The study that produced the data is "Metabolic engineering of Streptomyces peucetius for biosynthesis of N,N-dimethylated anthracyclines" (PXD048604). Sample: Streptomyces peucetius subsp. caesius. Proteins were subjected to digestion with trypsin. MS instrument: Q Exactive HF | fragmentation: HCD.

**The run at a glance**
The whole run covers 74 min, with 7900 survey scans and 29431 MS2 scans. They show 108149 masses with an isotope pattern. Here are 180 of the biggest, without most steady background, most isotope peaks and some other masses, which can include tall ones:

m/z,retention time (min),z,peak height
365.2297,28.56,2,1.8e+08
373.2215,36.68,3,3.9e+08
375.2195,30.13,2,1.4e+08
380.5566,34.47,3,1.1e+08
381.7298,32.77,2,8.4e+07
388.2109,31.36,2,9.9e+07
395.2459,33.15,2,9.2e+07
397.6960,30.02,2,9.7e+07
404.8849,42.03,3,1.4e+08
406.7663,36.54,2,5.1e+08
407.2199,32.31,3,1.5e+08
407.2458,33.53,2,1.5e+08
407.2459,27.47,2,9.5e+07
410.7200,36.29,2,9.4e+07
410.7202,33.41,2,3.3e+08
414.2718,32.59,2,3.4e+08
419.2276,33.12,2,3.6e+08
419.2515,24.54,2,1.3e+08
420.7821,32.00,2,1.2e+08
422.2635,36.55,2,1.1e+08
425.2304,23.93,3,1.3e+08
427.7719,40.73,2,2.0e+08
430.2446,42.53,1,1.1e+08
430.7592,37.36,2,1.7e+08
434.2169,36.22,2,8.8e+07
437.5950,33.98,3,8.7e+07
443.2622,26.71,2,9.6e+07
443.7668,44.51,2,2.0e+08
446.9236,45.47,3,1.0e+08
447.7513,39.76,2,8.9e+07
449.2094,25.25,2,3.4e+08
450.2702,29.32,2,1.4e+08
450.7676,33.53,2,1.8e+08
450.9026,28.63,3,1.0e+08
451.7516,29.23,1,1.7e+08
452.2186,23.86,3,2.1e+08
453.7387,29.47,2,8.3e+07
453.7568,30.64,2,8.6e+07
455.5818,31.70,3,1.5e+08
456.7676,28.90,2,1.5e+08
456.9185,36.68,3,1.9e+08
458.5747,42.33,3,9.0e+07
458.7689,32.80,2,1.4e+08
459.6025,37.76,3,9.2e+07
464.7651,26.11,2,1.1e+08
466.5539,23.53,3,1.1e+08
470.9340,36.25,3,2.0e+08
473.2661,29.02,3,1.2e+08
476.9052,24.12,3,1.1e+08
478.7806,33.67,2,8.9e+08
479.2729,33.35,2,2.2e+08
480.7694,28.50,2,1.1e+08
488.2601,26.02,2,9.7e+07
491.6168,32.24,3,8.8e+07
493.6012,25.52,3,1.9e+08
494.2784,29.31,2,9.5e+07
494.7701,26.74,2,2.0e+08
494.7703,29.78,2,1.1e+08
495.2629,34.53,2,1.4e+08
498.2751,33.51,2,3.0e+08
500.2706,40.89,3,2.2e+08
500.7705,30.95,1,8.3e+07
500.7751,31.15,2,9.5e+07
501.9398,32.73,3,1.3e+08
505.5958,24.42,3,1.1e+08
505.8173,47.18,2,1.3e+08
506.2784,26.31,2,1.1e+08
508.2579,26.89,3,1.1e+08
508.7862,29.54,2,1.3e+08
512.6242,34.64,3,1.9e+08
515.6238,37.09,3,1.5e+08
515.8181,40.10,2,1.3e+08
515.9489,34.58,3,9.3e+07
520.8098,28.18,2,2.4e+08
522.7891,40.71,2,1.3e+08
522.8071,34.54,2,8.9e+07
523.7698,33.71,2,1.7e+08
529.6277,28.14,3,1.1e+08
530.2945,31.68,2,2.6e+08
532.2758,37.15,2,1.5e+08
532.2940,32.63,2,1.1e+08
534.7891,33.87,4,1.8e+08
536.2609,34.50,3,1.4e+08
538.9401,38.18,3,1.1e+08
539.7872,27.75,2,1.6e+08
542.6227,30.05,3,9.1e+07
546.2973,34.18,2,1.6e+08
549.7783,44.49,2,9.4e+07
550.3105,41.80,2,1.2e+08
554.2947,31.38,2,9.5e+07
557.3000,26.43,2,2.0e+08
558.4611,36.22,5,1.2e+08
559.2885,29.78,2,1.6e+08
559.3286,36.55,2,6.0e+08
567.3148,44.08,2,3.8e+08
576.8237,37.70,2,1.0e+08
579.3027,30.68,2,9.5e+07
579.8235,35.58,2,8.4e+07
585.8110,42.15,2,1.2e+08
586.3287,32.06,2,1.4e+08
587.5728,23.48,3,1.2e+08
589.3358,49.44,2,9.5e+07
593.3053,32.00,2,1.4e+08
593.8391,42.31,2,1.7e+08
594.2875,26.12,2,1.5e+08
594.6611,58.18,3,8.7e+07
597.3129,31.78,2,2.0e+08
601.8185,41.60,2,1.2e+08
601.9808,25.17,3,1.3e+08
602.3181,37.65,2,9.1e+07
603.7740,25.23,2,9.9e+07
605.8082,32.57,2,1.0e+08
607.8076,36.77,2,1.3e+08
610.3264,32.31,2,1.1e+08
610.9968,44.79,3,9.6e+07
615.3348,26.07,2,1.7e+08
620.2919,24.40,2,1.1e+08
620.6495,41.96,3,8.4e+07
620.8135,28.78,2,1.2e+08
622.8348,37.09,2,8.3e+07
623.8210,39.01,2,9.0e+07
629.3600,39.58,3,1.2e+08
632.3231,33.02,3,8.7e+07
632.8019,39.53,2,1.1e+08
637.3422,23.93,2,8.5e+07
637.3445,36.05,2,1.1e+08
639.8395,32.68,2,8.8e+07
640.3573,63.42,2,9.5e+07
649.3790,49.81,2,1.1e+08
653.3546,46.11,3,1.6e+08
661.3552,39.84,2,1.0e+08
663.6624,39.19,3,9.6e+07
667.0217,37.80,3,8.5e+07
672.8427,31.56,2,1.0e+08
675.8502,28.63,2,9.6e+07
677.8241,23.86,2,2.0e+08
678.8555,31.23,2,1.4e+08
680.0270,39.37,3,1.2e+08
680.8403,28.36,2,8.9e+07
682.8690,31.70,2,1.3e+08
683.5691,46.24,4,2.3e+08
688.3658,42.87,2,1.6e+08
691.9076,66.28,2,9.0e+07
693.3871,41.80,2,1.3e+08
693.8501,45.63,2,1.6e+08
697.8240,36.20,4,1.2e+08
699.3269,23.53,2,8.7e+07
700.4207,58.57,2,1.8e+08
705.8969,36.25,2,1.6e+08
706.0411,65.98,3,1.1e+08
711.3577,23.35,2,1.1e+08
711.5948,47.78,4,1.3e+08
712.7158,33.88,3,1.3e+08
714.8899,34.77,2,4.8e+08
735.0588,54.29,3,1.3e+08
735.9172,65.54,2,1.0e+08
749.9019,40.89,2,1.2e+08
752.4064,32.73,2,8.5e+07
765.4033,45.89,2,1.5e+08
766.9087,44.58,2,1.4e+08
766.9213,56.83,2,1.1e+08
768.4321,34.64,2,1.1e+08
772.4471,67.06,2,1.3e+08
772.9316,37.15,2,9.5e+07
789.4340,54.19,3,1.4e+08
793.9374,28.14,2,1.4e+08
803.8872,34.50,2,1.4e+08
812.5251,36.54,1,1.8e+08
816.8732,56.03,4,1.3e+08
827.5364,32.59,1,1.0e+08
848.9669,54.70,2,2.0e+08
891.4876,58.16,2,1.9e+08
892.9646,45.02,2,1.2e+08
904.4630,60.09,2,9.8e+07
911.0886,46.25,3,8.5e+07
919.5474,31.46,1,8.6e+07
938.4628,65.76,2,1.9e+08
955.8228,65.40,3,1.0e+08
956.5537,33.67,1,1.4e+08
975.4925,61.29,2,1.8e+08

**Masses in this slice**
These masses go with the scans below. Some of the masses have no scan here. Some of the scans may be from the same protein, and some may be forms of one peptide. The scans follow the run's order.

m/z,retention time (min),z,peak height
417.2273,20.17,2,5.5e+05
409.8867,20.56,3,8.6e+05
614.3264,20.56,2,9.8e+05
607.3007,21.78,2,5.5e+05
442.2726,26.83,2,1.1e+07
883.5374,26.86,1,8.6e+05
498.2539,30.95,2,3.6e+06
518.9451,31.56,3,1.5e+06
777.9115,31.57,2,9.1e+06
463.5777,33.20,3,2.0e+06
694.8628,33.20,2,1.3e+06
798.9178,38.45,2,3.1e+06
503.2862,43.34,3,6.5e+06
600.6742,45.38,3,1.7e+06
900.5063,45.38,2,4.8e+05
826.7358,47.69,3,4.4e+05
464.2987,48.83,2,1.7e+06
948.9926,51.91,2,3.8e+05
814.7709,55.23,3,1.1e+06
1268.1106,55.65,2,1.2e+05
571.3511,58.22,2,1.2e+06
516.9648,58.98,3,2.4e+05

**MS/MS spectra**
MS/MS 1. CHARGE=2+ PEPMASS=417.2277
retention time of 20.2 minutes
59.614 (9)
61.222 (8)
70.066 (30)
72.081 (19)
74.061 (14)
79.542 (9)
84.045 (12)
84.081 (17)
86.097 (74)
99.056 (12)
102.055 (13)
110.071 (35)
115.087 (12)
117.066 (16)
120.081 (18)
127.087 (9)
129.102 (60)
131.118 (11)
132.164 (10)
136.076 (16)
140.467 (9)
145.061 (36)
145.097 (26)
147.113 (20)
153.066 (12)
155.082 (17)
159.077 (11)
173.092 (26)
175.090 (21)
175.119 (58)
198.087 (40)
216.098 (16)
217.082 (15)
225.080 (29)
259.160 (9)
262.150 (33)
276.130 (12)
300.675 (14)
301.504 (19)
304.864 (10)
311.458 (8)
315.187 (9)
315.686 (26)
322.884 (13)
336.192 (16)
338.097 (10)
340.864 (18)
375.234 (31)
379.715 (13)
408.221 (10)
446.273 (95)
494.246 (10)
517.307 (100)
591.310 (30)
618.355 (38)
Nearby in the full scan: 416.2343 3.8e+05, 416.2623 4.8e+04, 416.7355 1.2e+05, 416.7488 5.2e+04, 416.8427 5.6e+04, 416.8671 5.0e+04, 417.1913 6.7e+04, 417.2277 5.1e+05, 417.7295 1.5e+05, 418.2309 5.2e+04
Top hit: GSATAALSR, secure
From: ABC transporter ATP-binding protein (OGH68_32830, A0ABY6IJ83)
Explained peaks:
imm T 74.06
imm L/I 86.10
a_2 117.07
b_2 145.06
internal AT-CO 145.10
internal AT-H2O 155.08
internal SA 159.08
internal AT 173.09
y_1 175.12
b_3-H2O 198.09
b_3 216.10
y_5++ 259.16
y_2 262.15
y_6-H2O++ 300.68
y_7-H2O++ 336.19
y_3 375.23
y_8-H2O++ 379.72
precursor-H2O++ 408.22
y_4 446.27
y_5 517.31
y_6 618.36

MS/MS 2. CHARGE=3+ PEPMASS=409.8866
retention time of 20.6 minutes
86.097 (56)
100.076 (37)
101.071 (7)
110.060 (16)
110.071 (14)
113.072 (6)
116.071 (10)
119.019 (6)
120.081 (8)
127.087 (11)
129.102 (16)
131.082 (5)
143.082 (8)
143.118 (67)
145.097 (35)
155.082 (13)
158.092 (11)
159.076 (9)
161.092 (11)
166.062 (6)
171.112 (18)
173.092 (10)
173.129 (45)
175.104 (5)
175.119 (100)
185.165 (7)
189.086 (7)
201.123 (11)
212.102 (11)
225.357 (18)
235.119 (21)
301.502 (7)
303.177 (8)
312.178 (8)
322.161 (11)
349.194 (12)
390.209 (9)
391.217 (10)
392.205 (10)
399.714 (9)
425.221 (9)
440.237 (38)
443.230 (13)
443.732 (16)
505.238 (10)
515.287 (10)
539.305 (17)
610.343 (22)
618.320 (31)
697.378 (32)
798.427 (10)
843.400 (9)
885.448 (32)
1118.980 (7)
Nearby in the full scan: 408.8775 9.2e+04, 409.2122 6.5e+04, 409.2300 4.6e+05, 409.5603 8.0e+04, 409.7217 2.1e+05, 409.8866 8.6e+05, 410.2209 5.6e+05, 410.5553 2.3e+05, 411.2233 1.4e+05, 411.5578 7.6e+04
Top hit: ATGLSTSAVHQR, secure
From: Lrp/AsnC family transcriptional regulator (OGH68_05835, A0ABY6I221)
Explained peaks:
imm L/I 86.10
imm Q 101.07
imm H 110.07
internal TG-CO 131.08
internal GL-CO 143.12
a_2 145.10
b_2-H2O 155.08
y_1-NH3 158.09
internal TG 159.08
internal ST-CO 161.09
internal GL 171.11
b_2 173.09
internal LS-CO 173.13
y_1 175.12
internal ST 189.09
internal LS 201.12
b_3-H2O 212.10
y_2 303.18
y_6++ 349.19
y_7++ 399.71
y_3 440.24
y_8++ 443.23
y_4 539.31
y_5 610.34
b_7 618.32
y_6 697.38
y_7 798.43
y_8 885.45

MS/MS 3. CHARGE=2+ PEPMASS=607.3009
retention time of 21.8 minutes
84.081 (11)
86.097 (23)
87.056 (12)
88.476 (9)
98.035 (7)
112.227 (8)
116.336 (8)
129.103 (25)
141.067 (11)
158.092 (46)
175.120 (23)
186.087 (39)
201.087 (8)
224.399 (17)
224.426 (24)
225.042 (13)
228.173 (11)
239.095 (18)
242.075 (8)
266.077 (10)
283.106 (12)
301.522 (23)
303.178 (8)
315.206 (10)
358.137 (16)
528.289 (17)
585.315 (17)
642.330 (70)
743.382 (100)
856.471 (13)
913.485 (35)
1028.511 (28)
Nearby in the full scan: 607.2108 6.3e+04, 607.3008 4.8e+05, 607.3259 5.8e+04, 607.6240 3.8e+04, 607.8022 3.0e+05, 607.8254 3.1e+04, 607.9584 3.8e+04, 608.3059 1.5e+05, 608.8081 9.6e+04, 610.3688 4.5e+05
Top hit: NADGLTGGPQGAR, secure
Explained peaks:
imm L/I 86.10
a_1 87.06
a_2 158.09
y_1 175.12
b_2 186.09
b_3-H2O 283.11
y_3 303.18
b_4 358.14
y_5 528.29
y_6 585.32
y_7 642.33
y_8 743.38
y_9 856.47
y_10 913.49
y_11 1028.51

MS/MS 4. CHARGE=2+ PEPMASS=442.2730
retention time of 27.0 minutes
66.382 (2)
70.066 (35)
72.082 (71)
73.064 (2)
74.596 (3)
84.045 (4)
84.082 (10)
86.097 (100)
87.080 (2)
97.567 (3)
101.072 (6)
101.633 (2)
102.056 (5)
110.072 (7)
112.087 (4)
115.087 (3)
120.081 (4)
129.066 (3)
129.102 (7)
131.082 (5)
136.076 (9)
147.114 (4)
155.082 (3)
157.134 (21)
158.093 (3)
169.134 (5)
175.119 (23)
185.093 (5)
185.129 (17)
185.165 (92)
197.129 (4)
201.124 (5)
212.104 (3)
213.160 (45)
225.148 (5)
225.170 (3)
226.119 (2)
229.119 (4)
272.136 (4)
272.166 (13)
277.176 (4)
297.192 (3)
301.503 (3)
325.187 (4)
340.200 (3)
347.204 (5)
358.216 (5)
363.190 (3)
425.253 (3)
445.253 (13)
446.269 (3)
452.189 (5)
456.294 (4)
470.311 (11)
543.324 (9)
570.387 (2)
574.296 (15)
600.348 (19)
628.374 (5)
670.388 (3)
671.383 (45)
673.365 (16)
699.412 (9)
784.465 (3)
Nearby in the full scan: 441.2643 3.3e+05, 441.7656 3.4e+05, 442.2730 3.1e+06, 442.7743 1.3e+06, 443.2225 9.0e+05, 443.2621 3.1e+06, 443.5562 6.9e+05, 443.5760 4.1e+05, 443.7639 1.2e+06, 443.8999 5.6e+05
Top hit: VLAGPVATR, probable; else VIAGPVATR, outside chance
Leucine and isoleucine cannot be told apart here.
From: CoA transferase (OGH68_07945, A0ABY6I6C3)
Explained peaks for the first candidate:
imm P 70.07
imm V 72.08
imm L/I 86.10
internal AG-CO 101.07
imm R-NH3 112.09
internal AG 129.07
internal GP 155.08
internal LA-CO 157.13
y_1-NH3 158.09
internal PV-CO 169.13
y_1 175.12
internal LA 185.13
a_2 185.17
internal PV 197.13
b_2 213.16
internal AGP 226.12
y_5++ 272.17
internal AGPV 325.19
y_3 347.20
y_4 446.27
y_5 543.32
y_6 600.35
y_7 671.38
y_8 784.47

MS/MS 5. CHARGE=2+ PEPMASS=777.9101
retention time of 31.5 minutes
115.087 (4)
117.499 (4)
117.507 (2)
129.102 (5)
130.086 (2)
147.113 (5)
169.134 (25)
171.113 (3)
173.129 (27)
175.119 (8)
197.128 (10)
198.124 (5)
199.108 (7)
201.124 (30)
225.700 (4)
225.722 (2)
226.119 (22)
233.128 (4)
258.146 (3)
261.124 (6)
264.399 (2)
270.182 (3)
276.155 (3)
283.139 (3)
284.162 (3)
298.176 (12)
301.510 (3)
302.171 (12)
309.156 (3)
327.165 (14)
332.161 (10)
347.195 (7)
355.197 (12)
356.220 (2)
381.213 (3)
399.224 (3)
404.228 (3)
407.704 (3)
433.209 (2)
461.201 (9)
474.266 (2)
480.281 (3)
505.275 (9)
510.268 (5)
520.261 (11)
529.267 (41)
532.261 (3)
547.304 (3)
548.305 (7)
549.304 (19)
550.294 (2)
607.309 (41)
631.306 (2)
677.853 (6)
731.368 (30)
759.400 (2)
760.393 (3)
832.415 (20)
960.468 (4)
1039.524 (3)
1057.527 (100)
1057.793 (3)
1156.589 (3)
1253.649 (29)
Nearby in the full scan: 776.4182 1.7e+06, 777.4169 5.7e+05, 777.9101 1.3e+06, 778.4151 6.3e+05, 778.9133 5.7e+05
Top hit: SITPVPQTPETGTAR, secure
Explained peaks:
internal PV-CO 169.13
internal TP-CO 171.11
a_2 173.13
y_1 175.12
internal PV 197.13
internal PQ-CO 198.12
internal TP 199.11
b_2 201.12
internal PQ 226.12
b_3-H2O 284.16
internal TPV 298.18
b_3 302.17
internal PQT-H2O 309.16
internal PQT 327.17
b_4-H2O 381.21
b_4 399.22
y_4 404.23
y_8-H2O++ 407.70
b_5-H2O 480.28
y_5 505.28
y_10-H2O++ 520.26
y_10++ 529.27
y_13++ 677.85
y_7 731.37
y_8 832.42
y_9 960.47
y_10-H2O 1039.52
y_10 1057.53
y_11 1156.59
y_12 1253.65

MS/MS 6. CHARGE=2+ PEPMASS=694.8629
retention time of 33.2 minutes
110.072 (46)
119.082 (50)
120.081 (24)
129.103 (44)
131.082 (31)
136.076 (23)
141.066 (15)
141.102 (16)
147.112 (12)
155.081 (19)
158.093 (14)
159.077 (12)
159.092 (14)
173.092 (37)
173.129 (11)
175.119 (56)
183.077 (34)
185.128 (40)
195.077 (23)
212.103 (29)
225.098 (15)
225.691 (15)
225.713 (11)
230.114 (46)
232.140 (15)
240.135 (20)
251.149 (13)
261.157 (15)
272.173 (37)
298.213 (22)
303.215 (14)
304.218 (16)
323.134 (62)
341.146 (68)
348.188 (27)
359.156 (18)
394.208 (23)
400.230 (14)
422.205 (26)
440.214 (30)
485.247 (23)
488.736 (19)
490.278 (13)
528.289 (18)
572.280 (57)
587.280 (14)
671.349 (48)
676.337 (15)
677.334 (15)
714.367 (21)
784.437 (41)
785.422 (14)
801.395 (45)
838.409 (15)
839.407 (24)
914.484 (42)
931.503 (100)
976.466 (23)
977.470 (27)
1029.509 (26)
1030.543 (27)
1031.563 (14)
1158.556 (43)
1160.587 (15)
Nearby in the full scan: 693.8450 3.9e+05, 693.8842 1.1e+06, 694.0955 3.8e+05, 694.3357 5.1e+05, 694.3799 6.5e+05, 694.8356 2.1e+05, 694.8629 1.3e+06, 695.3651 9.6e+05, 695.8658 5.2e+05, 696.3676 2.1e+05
Top hit: EAGTVFLVSHSNK, secure
From: ABC transporter ATP-binding protein (OGH68_32830, A0ABY6IJ83)
Explained peaks:
imm H 110.07
imm F 120.08
y_1-H2O 129.10
y_1 147.11
a_2 173.09
b_2-H2O 183.08
a_3 230.11
y_2 261.16
b_4-H2O 341.15
y_3 348.19
b_4 359.16
b_5-H2O 440.21
y_4 485.25
y_5 572.28
b_6-H2O 587.28
y_6 671.35
y_7 784.44
y_8-NH3 914.48
y_8 931.50

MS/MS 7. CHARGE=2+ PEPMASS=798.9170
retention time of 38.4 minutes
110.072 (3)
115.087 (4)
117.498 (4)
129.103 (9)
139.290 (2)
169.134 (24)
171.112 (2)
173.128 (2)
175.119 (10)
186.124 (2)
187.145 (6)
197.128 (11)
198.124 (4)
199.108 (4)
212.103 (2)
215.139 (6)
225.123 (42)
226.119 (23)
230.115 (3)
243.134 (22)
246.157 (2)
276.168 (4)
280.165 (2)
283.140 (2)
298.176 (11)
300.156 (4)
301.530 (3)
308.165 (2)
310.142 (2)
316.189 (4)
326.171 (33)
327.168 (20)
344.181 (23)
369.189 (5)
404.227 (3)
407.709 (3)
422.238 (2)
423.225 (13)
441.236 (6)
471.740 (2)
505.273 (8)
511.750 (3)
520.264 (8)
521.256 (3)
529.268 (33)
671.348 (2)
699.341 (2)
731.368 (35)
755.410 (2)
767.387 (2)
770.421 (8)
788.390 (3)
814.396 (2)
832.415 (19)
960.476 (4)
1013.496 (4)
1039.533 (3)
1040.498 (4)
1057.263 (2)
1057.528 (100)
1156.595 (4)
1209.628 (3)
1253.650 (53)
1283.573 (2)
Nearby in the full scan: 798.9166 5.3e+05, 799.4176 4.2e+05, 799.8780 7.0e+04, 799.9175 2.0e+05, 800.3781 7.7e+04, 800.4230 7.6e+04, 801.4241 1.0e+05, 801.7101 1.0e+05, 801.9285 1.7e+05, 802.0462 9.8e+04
Relative to scan 5, the neutral mass is about 42.01 Da heavier. Recurring here: scan 5's y_5, y_7, y_8, y_9, y_10, y_10++, y_11 and y_12. Moved by the same mass: scan 5's b_2 to 243.13, b_3 to 344.18, b_4 to 441.24.
Top hit: (ac)-SITPVPQTPETGTAR, secure
Explained peaks:
internal PV-CO 169.13
internal TP-CO 171.11
y_1 175.12
internal PV 197.13
internal PQ-CO 198.12
internal TP 199.11
internal QT-H2O 212.10
a_2 215.14
b_2-H2O 225.12
internal PQ 226.12
internal QT 230.12
b_2 243.13
y_2 246.16
internal TPV-H2O 280.17
internal TPV 298.18
a_3 316.19
b_3-H2O 326.17
internal PQT 327.17
b_3 344.18
y_4 404.23
y_8-H2O++ 407.71
internal PVPQ 422.24
b_4-H2O 423.23
b_4 441.24
y_9-H2O++ 471.74
y_5 505.27
y_10-H2O++ 520.26
y_10++ 529.27
y_7 731.37
y_8 832.42
y_9 960.48
y_10-NH3 1040.50
y_10 1057.53
y_11 1156.60
y_12 1253.65

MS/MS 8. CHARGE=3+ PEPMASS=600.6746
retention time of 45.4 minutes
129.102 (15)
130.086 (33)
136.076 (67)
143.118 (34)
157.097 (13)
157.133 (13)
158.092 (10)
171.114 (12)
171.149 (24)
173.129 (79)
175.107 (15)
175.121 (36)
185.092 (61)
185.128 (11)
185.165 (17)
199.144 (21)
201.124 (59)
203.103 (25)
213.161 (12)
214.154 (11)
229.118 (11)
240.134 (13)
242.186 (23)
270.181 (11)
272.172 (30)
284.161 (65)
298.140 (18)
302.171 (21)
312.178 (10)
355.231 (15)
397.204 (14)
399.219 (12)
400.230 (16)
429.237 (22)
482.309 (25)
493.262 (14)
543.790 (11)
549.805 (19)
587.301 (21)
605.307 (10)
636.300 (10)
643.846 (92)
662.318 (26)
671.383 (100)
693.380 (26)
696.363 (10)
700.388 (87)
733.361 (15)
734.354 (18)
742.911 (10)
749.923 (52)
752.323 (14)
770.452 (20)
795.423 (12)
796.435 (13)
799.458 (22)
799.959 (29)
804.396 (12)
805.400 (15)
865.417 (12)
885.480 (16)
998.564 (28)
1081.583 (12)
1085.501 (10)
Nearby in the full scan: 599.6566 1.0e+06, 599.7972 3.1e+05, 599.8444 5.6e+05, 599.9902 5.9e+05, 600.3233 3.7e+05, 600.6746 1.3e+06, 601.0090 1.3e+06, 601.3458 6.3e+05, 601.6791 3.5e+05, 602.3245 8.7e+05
Top hit: TTVVLSTPYEARPPRI, secure
From: Lrp/AsnC family transcriptional regulator (OGH68_05835, A0ABY6I221)
Explained peaks:
imm Y 136.08
a_2 175.11
b_2-H2O 185.09
b_2 203.10
b_3-H2O 284.16
b_3 302.17
y_6++ 355.23
y_4 482.31
y_9++ 549.81
y_11++ 643.85
y_12++ 700.39
y_13++ 749.92
b_8 799.46
y_9-NH3 1081.58
Another precursor seems to contribute: TVLDVPGALASR, charge 2, m/z 599.84; its peaks: b_2 201.12, b_4 429.24, y_7 671.38, y_8 770.45, y_9 885.48, y_10 998.56

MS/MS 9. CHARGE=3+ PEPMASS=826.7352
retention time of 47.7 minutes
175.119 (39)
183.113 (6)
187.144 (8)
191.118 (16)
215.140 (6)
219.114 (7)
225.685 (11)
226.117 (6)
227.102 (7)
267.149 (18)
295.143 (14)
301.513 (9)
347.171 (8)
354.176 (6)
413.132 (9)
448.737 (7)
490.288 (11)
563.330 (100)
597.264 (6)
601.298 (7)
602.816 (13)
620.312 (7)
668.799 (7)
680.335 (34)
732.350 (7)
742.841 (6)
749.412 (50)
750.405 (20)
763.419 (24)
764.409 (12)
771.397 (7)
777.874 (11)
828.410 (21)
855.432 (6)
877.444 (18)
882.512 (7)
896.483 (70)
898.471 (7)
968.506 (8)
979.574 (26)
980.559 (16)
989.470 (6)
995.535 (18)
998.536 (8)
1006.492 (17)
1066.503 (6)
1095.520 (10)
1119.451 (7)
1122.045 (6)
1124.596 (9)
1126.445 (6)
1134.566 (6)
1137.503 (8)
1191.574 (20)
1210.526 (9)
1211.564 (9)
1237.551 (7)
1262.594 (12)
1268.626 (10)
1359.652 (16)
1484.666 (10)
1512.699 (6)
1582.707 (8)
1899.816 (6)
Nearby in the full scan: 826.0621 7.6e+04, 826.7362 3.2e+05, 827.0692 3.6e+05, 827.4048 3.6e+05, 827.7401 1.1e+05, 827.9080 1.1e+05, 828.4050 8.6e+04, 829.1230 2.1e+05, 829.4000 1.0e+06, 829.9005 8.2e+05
Top hit: FAQGPNHTLEDGSEVFWPYKR, secure
Explained peaks:
y_1 175.12
internal TL-CO 187.14
a_2 191.12
internal TL 215.14
b_2 219.11
b_3 347.17
internal AQGP 354.18
y_6++ 448.74
y_4 563.33
b_11-NH3++ 597.26
b_13-H2O++ 668.80
y_5 749.41
y_6 896.48
y_16++ 989.47
y_7 995.54
y_18++ 1066.50
b_10 1095.52
y_19-NH3++ 1122.05
y_8 1124.60
b_11 1210.53
y_10 1268.63
y_12 1512.70
b_15 1582.71

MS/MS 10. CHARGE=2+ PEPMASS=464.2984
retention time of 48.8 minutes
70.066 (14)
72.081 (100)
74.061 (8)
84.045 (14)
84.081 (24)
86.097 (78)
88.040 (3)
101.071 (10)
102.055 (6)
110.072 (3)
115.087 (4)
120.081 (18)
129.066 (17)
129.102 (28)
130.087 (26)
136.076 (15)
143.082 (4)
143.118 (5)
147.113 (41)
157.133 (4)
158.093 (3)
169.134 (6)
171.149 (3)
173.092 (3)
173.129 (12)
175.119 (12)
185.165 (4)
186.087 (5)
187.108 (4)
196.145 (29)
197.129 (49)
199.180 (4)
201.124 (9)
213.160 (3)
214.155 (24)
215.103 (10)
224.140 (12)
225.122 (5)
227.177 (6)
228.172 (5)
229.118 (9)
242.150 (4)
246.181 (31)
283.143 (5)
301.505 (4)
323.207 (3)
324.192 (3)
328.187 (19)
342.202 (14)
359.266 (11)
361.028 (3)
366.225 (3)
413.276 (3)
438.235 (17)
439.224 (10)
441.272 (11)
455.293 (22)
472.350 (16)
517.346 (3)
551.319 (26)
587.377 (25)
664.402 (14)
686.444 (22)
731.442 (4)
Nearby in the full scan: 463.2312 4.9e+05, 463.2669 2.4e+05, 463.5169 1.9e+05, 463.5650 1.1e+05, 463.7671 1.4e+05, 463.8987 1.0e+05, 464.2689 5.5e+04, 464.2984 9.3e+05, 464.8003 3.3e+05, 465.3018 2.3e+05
Top hit: QIVDLLVK, secure
From: Lrp/AsnC family transcriptional regulator (OGH68_05835, A0ABY6I221)
Explained peaks:
imm V 72.08
imm Q-NH3 84.05
imm K-NH3 84.08
imm L/I 86.10
imm D 88.04
a_1 101.07
y_1-H2O 129.10
y_1-NH3 130.09
y_1 147.11
internal IV-CO 185.17
internal VD-CO 187.11
internal LL-CO 199.18
internal DL-CO 201.12
internal IV 213.16
a_2 214.16
internal VD 215.10
b_2-H2O 224.14
b_2-NH3 225.12
internal LL 227.18
y_2-H2O 228.17
internal DL 229.12
b_2 242.15
y_2 246.18
b_3-H2O 323.21
b_3-NH3 324.19
internal IVD 328.19
internal DLL 342.20
y_3 359.27
b_4-H2O 438.24
b_4-NH3 439.22
internal IVDL 441.27
precursor-H2O++ 455.29
y_4 472.35
b_5-H2O 551.32
y_5 587.38
b_6-H2O 664.40
y_6 686.44

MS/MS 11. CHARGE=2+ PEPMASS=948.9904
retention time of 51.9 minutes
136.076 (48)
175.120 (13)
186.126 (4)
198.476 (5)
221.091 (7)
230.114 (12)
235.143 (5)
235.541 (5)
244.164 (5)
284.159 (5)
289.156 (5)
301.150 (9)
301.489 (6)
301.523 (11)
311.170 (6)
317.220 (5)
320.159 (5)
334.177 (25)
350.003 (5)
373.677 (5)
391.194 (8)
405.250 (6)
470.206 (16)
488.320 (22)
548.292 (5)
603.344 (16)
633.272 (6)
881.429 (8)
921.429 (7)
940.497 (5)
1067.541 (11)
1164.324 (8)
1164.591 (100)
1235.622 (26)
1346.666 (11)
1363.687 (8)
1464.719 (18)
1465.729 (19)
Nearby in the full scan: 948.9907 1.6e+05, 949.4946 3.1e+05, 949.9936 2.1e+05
Top hit: IGYVTQAPSVYDDLTVR, secure
From: ABC transporter ATP-binding protein (OGH68_20690, A0ABY6I9L9)
Explained peaks:
imm Y 136.08
y_1 175.12
internal GY 221.09
internal TQ 230.11
internal PSV 284.16
internal TQA 301.15
internal GYV 320.16
b_3 334.18
y_4 488.32
y_5 603.34
y_7 881.43
y_9 1067.54
y_10 1164.59
y_11 1235.62
y_12-NH3 1346.67
y_12 1363.69
y_13 1464.72
y_13 M+1 1465.73

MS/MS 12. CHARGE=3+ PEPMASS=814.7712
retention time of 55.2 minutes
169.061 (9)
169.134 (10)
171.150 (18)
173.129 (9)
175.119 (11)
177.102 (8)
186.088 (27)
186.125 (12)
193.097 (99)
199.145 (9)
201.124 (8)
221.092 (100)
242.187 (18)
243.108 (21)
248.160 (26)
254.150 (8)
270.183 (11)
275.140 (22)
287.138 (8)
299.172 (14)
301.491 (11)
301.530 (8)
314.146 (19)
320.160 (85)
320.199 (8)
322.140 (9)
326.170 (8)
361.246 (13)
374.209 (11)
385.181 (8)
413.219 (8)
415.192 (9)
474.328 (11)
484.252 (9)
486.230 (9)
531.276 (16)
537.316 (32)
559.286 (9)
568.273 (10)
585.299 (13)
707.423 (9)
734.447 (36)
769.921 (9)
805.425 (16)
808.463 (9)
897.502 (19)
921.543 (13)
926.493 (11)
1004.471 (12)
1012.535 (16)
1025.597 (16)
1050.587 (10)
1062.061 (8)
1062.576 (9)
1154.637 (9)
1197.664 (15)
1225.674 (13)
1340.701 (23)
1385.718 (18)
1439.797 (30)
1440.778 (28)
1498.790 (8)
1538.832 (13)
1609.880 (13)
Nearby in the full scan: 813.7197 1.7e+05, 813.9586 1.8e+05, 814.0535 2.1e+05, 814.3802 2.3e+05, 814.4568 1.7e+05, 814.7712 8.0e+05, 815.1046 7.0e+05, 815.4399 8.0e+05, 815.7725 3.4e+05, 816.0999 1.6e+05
Top hit: GYVVTANQAVVDAEKYPYLITK, secure
Explained peaks:
internal VV-CO 171.15
internal VT-CO 173.13
internal AN 186.09
a_2 193.10
internal VV 199.15
internal VT 201.12
b_2 221.09
internal NQ 243.11
y_2 248.16
internal AVV 270.18
internal QAV 299.17
internal ANQ 314.15
b_3 320.16
y_3 361.25
internal PYL 374.21
internal ANQA 385.18
internal TANQ 415.19
y_4 474.33
y_6 734.45
y_13++ 769.92
y_7 897.50
y_16++ 926.49
y_18++ 1012.54
y_8 1025.60
y_19++ 1062.06
y_9 1154.64
y_10 1225.67
y_11 1340.70
y_12 1439.80
y_13 1538.83
y_14 1609.88

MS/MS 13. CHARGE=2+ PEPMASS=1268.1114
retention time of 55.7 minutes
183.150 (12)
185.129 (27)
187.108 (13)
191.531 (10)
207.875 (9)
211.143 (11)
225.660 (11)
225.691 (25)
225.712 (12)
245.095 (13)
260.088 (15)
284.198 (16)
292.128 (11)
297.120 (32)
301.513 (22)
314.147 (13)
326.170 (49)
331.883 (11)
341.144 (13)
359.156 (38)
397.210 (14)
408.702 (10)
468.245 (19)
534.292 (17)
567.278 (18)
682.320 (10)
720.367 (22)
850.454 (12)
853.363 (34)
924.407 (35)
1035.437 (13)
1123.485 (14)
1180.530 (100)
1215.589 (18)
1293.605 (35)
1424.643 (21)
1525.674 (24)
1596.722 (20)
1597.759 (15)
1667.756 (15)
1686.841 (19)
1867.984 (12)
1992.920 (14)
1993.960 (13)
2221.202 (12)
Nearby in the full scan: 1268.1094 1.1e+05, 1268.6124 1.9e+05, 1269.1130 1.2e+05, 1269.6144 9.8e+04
Top hit: AIVSGDPLDAATMIGAQAGNDQYEK, secure
Explained peaks:
internal PL-CO 183.15
b_2 185.13
internal VS 187.11
internal PL 211.14
internal SGD 260.09
b_3 284.20
internal QY 292.13
internal DPL 326.17
internal VSGD 359.16
internal PLDA 397.21
internal PLDAA 468.25
y_4 567.28
y_7 853.36
y_8 924.41
y_9-NH3 1035.44
y_10 1123.49
y_11 1180.53
y_12 1293.61
y_13 1424.64
y_14 1525.67
y_15 1596.72
y_16 1667.76
y_19 1992.92

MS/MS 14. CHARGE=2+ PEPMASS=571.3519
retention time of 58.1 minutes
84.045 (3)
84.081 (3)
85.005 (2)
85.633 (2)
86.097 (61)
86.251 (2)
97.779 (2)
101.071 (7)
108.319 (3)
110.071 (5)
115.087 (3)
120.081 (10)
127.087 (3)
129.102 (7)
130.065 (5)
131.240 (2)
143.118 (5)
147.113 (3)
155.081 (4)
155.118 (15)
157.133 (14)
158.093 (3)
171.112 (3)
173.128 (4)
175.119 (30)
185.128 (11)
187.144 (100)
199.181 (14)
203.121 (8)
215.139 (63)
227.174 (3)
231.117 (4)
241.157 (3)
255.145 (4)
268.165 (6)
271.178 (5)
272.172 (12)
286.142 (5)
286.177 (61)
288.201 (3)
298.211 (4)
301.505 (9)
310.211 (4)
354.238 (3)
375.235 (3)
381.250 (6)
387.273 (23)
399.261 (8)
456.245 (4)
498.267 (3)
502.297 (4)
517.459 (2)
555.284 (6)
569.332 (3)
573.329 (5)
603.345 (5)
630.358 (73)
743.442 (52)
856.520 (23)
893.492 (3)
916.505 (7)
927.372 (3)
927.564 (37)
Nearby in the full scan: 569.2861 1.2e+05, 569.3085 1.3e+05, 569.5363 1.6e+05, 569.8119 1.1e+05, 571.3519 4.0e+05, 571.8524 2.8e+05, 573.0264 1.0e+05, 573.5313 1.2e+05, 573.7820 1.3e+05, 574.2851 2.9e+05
Top hit: TLALLGADVLR, secure
From: CoA transferase (OGH68_07945, A0ABY6I6C3)
Explained peaks:
imm L/I 86.10
internal LG-CO 143.12
internal LA-CO 157.13
y_1-NH3 158.09
internal LG 171.11
y_1 175.12
internal LA 185.13
a_2 187.14
internal LL-CO 199.18
b_2 215.14
internal LL 227.17
b_3-H2O 268.17
y_2-NH3 271.18
internal ADV 286.14
b_3 286.18
y_2 288.20
internal LAL 298.21
b_4-H2O 381.25
y_3 387.27
b_4 399.26
y_4 502.30
y_6 630.36
y_7 743.44
y_8 856.52
y_9 927.56

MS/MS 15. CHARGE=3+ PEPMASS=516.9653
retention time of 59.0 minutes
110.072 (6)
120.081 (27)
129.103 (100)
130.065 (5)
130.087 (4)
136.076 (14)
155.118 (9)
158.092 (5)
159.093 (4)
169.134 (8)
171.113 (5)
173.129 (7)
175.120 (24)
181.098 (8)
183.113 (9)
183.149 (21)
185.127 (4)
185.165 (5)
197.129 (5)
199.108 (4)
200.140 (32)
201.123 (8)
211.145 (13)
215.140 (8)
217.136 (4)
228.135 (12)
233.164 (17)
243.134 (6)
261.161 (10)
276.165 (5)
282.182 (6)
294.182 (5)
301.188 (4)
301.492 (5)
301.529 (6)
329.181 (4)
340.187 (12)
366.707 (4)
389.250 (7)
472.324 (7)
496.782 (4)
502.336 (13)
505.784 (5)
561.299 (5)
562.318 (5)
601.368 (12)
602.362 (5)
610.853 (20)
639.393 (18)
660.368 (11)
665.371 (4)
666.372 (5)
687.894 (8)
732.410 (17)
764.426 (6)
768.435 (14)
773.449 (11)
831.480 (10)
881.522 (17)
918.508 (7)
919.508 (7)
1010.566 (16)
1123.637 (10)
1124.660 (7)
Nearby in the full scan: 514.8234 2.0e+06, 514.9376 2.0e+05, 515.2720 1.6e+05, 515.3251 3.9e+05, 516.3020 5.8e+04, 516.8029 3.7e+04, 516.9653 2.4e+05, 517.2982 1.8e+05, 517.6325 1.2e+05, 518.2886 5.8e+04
Top hit: (cam)-VATPLELEHLLTR, favoured
From: Lrp/AsnC family transcriptional regulator (OGH68_05835, A0ABY6I221), if the peptide is right
Explained peaks:
imm H 110.07
a_1 129.10
y_1-NH3 158.09
internal TP-CO 171.11
y_1 175.12
internal TP-H2O 181.10
internal PL-CO 183.15
internal LT-H2O 197.13
internal TP 199.11
a_2 200.14
internal PL 211.15
internal LT 215.14
b_2 228.14
internal LE 243.13
y_2 276.17
a_3 301.19
b_3 329.18
internal PLE 340.19
y_3 389.25
y_8-H2O++ 496.78
y_4 502.34
y_8++ 505.78
y_9++ 562.32
y_10++ 610.85
y_5 639.39
b_12++ 687.89
y_6 768.44
y_7 881.52
y_8 1010.57
y_9 1123.64

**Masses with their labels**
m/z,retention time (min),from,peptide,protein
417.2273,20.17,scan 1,GSATAALSR,ABC transporter ATP-binding protein (A0ABY6IJ83)
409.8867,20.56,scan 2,ATGLSTSAVHQR,Lrp/AsnC family transcriptional regulator (A0ABY6I221)
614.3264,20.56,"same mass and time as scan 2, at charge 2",ATGLSTSAVHQR,Lrp/AsnC family transcriptional regulator (A0ABY6I221)
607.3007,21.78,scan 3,NADGLTGGPQGAR,-
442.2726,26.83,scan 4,VLAGPVATR,CoA transferase (A0ABY6I6C3)
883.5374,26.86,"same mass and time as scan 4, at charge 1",VLAGPVATR,CoA transferase (A0ABY6I6C3)
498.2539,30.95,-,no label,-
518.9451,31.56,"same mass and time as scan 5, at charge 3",SITPVPQTPETGTAR,-
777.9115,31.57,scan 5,SITPVPQTPETGTAR,-
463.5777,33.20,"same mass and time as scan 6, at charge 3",EAGTVFLVSHSNK,ABC transporter ATP-binding protein (A0ABY6IJ83)
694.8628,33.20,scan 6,EAGTVFLVSHSNK,ABC transporter ATP-binding protein (A0ABY6IJ83)
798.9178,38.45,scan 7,(ac)-SITPVPQTPETGTAR,-
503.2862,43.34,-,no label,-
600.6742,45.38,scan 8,TTVVLSTPYEARPPRI,Lrp/AsnC family transcriptional regulator (A0ABY6I221)
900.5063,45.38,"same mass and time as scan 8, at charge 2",TTVVLSTPYEARPPRI,Lrp/AsnC family transcriptional regulator (A0ABY6I221)
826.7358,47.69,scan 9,FAQGPNHTLEDGSEVFWPYKR,-
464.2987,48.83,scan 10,QIVDLLVK,Lrp/AsnC family transcriptional regulator (A0ABY6I221)
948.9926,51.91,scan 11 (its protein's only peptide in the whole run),IGYVTQAPSVYDDLTVR,ABC transporter ATP-binding protein (A0ABY6I9L9) (rests on one peptide)
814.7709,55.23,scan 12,GYVVTANQAVVDAEKYPYLITK,-
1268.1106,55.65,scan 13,AIVSGDPLDAATMIGAQAGNDQYEK,-
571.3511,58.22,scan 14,TLALLGADVLR,CoA transferase (A0ABY6I6C3)
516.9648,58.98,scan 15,(cam)-VATPLELEHLLTR (uncertain),"Lrp/AsnC family transcriptional regulator (A0ABY6I221), if the peptide is right"

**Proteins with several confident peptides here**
- Scans 1 and 6: 2 peptides of ABC transporter ATP-binding protein (OGH68_32830, A0ABY6IJ83). These scans cover residues 35-43 and 216-228 of its 264 residues.
- Scans 2, 8 and 10: 3 peptides of Lrp/AsnC family transcriptional regulator (OGH68_05835, A0ABY6I221). These scans cover residues 7-14, 26-37 and 131-146 of its 146 residues. Scan 15 may belong here too.
- Scans 4 and 14: 2 peptides of CoA transferase (OGH68_07945, A0ABY6I6C3). These scans cover residues 235-254 of its 479 residues.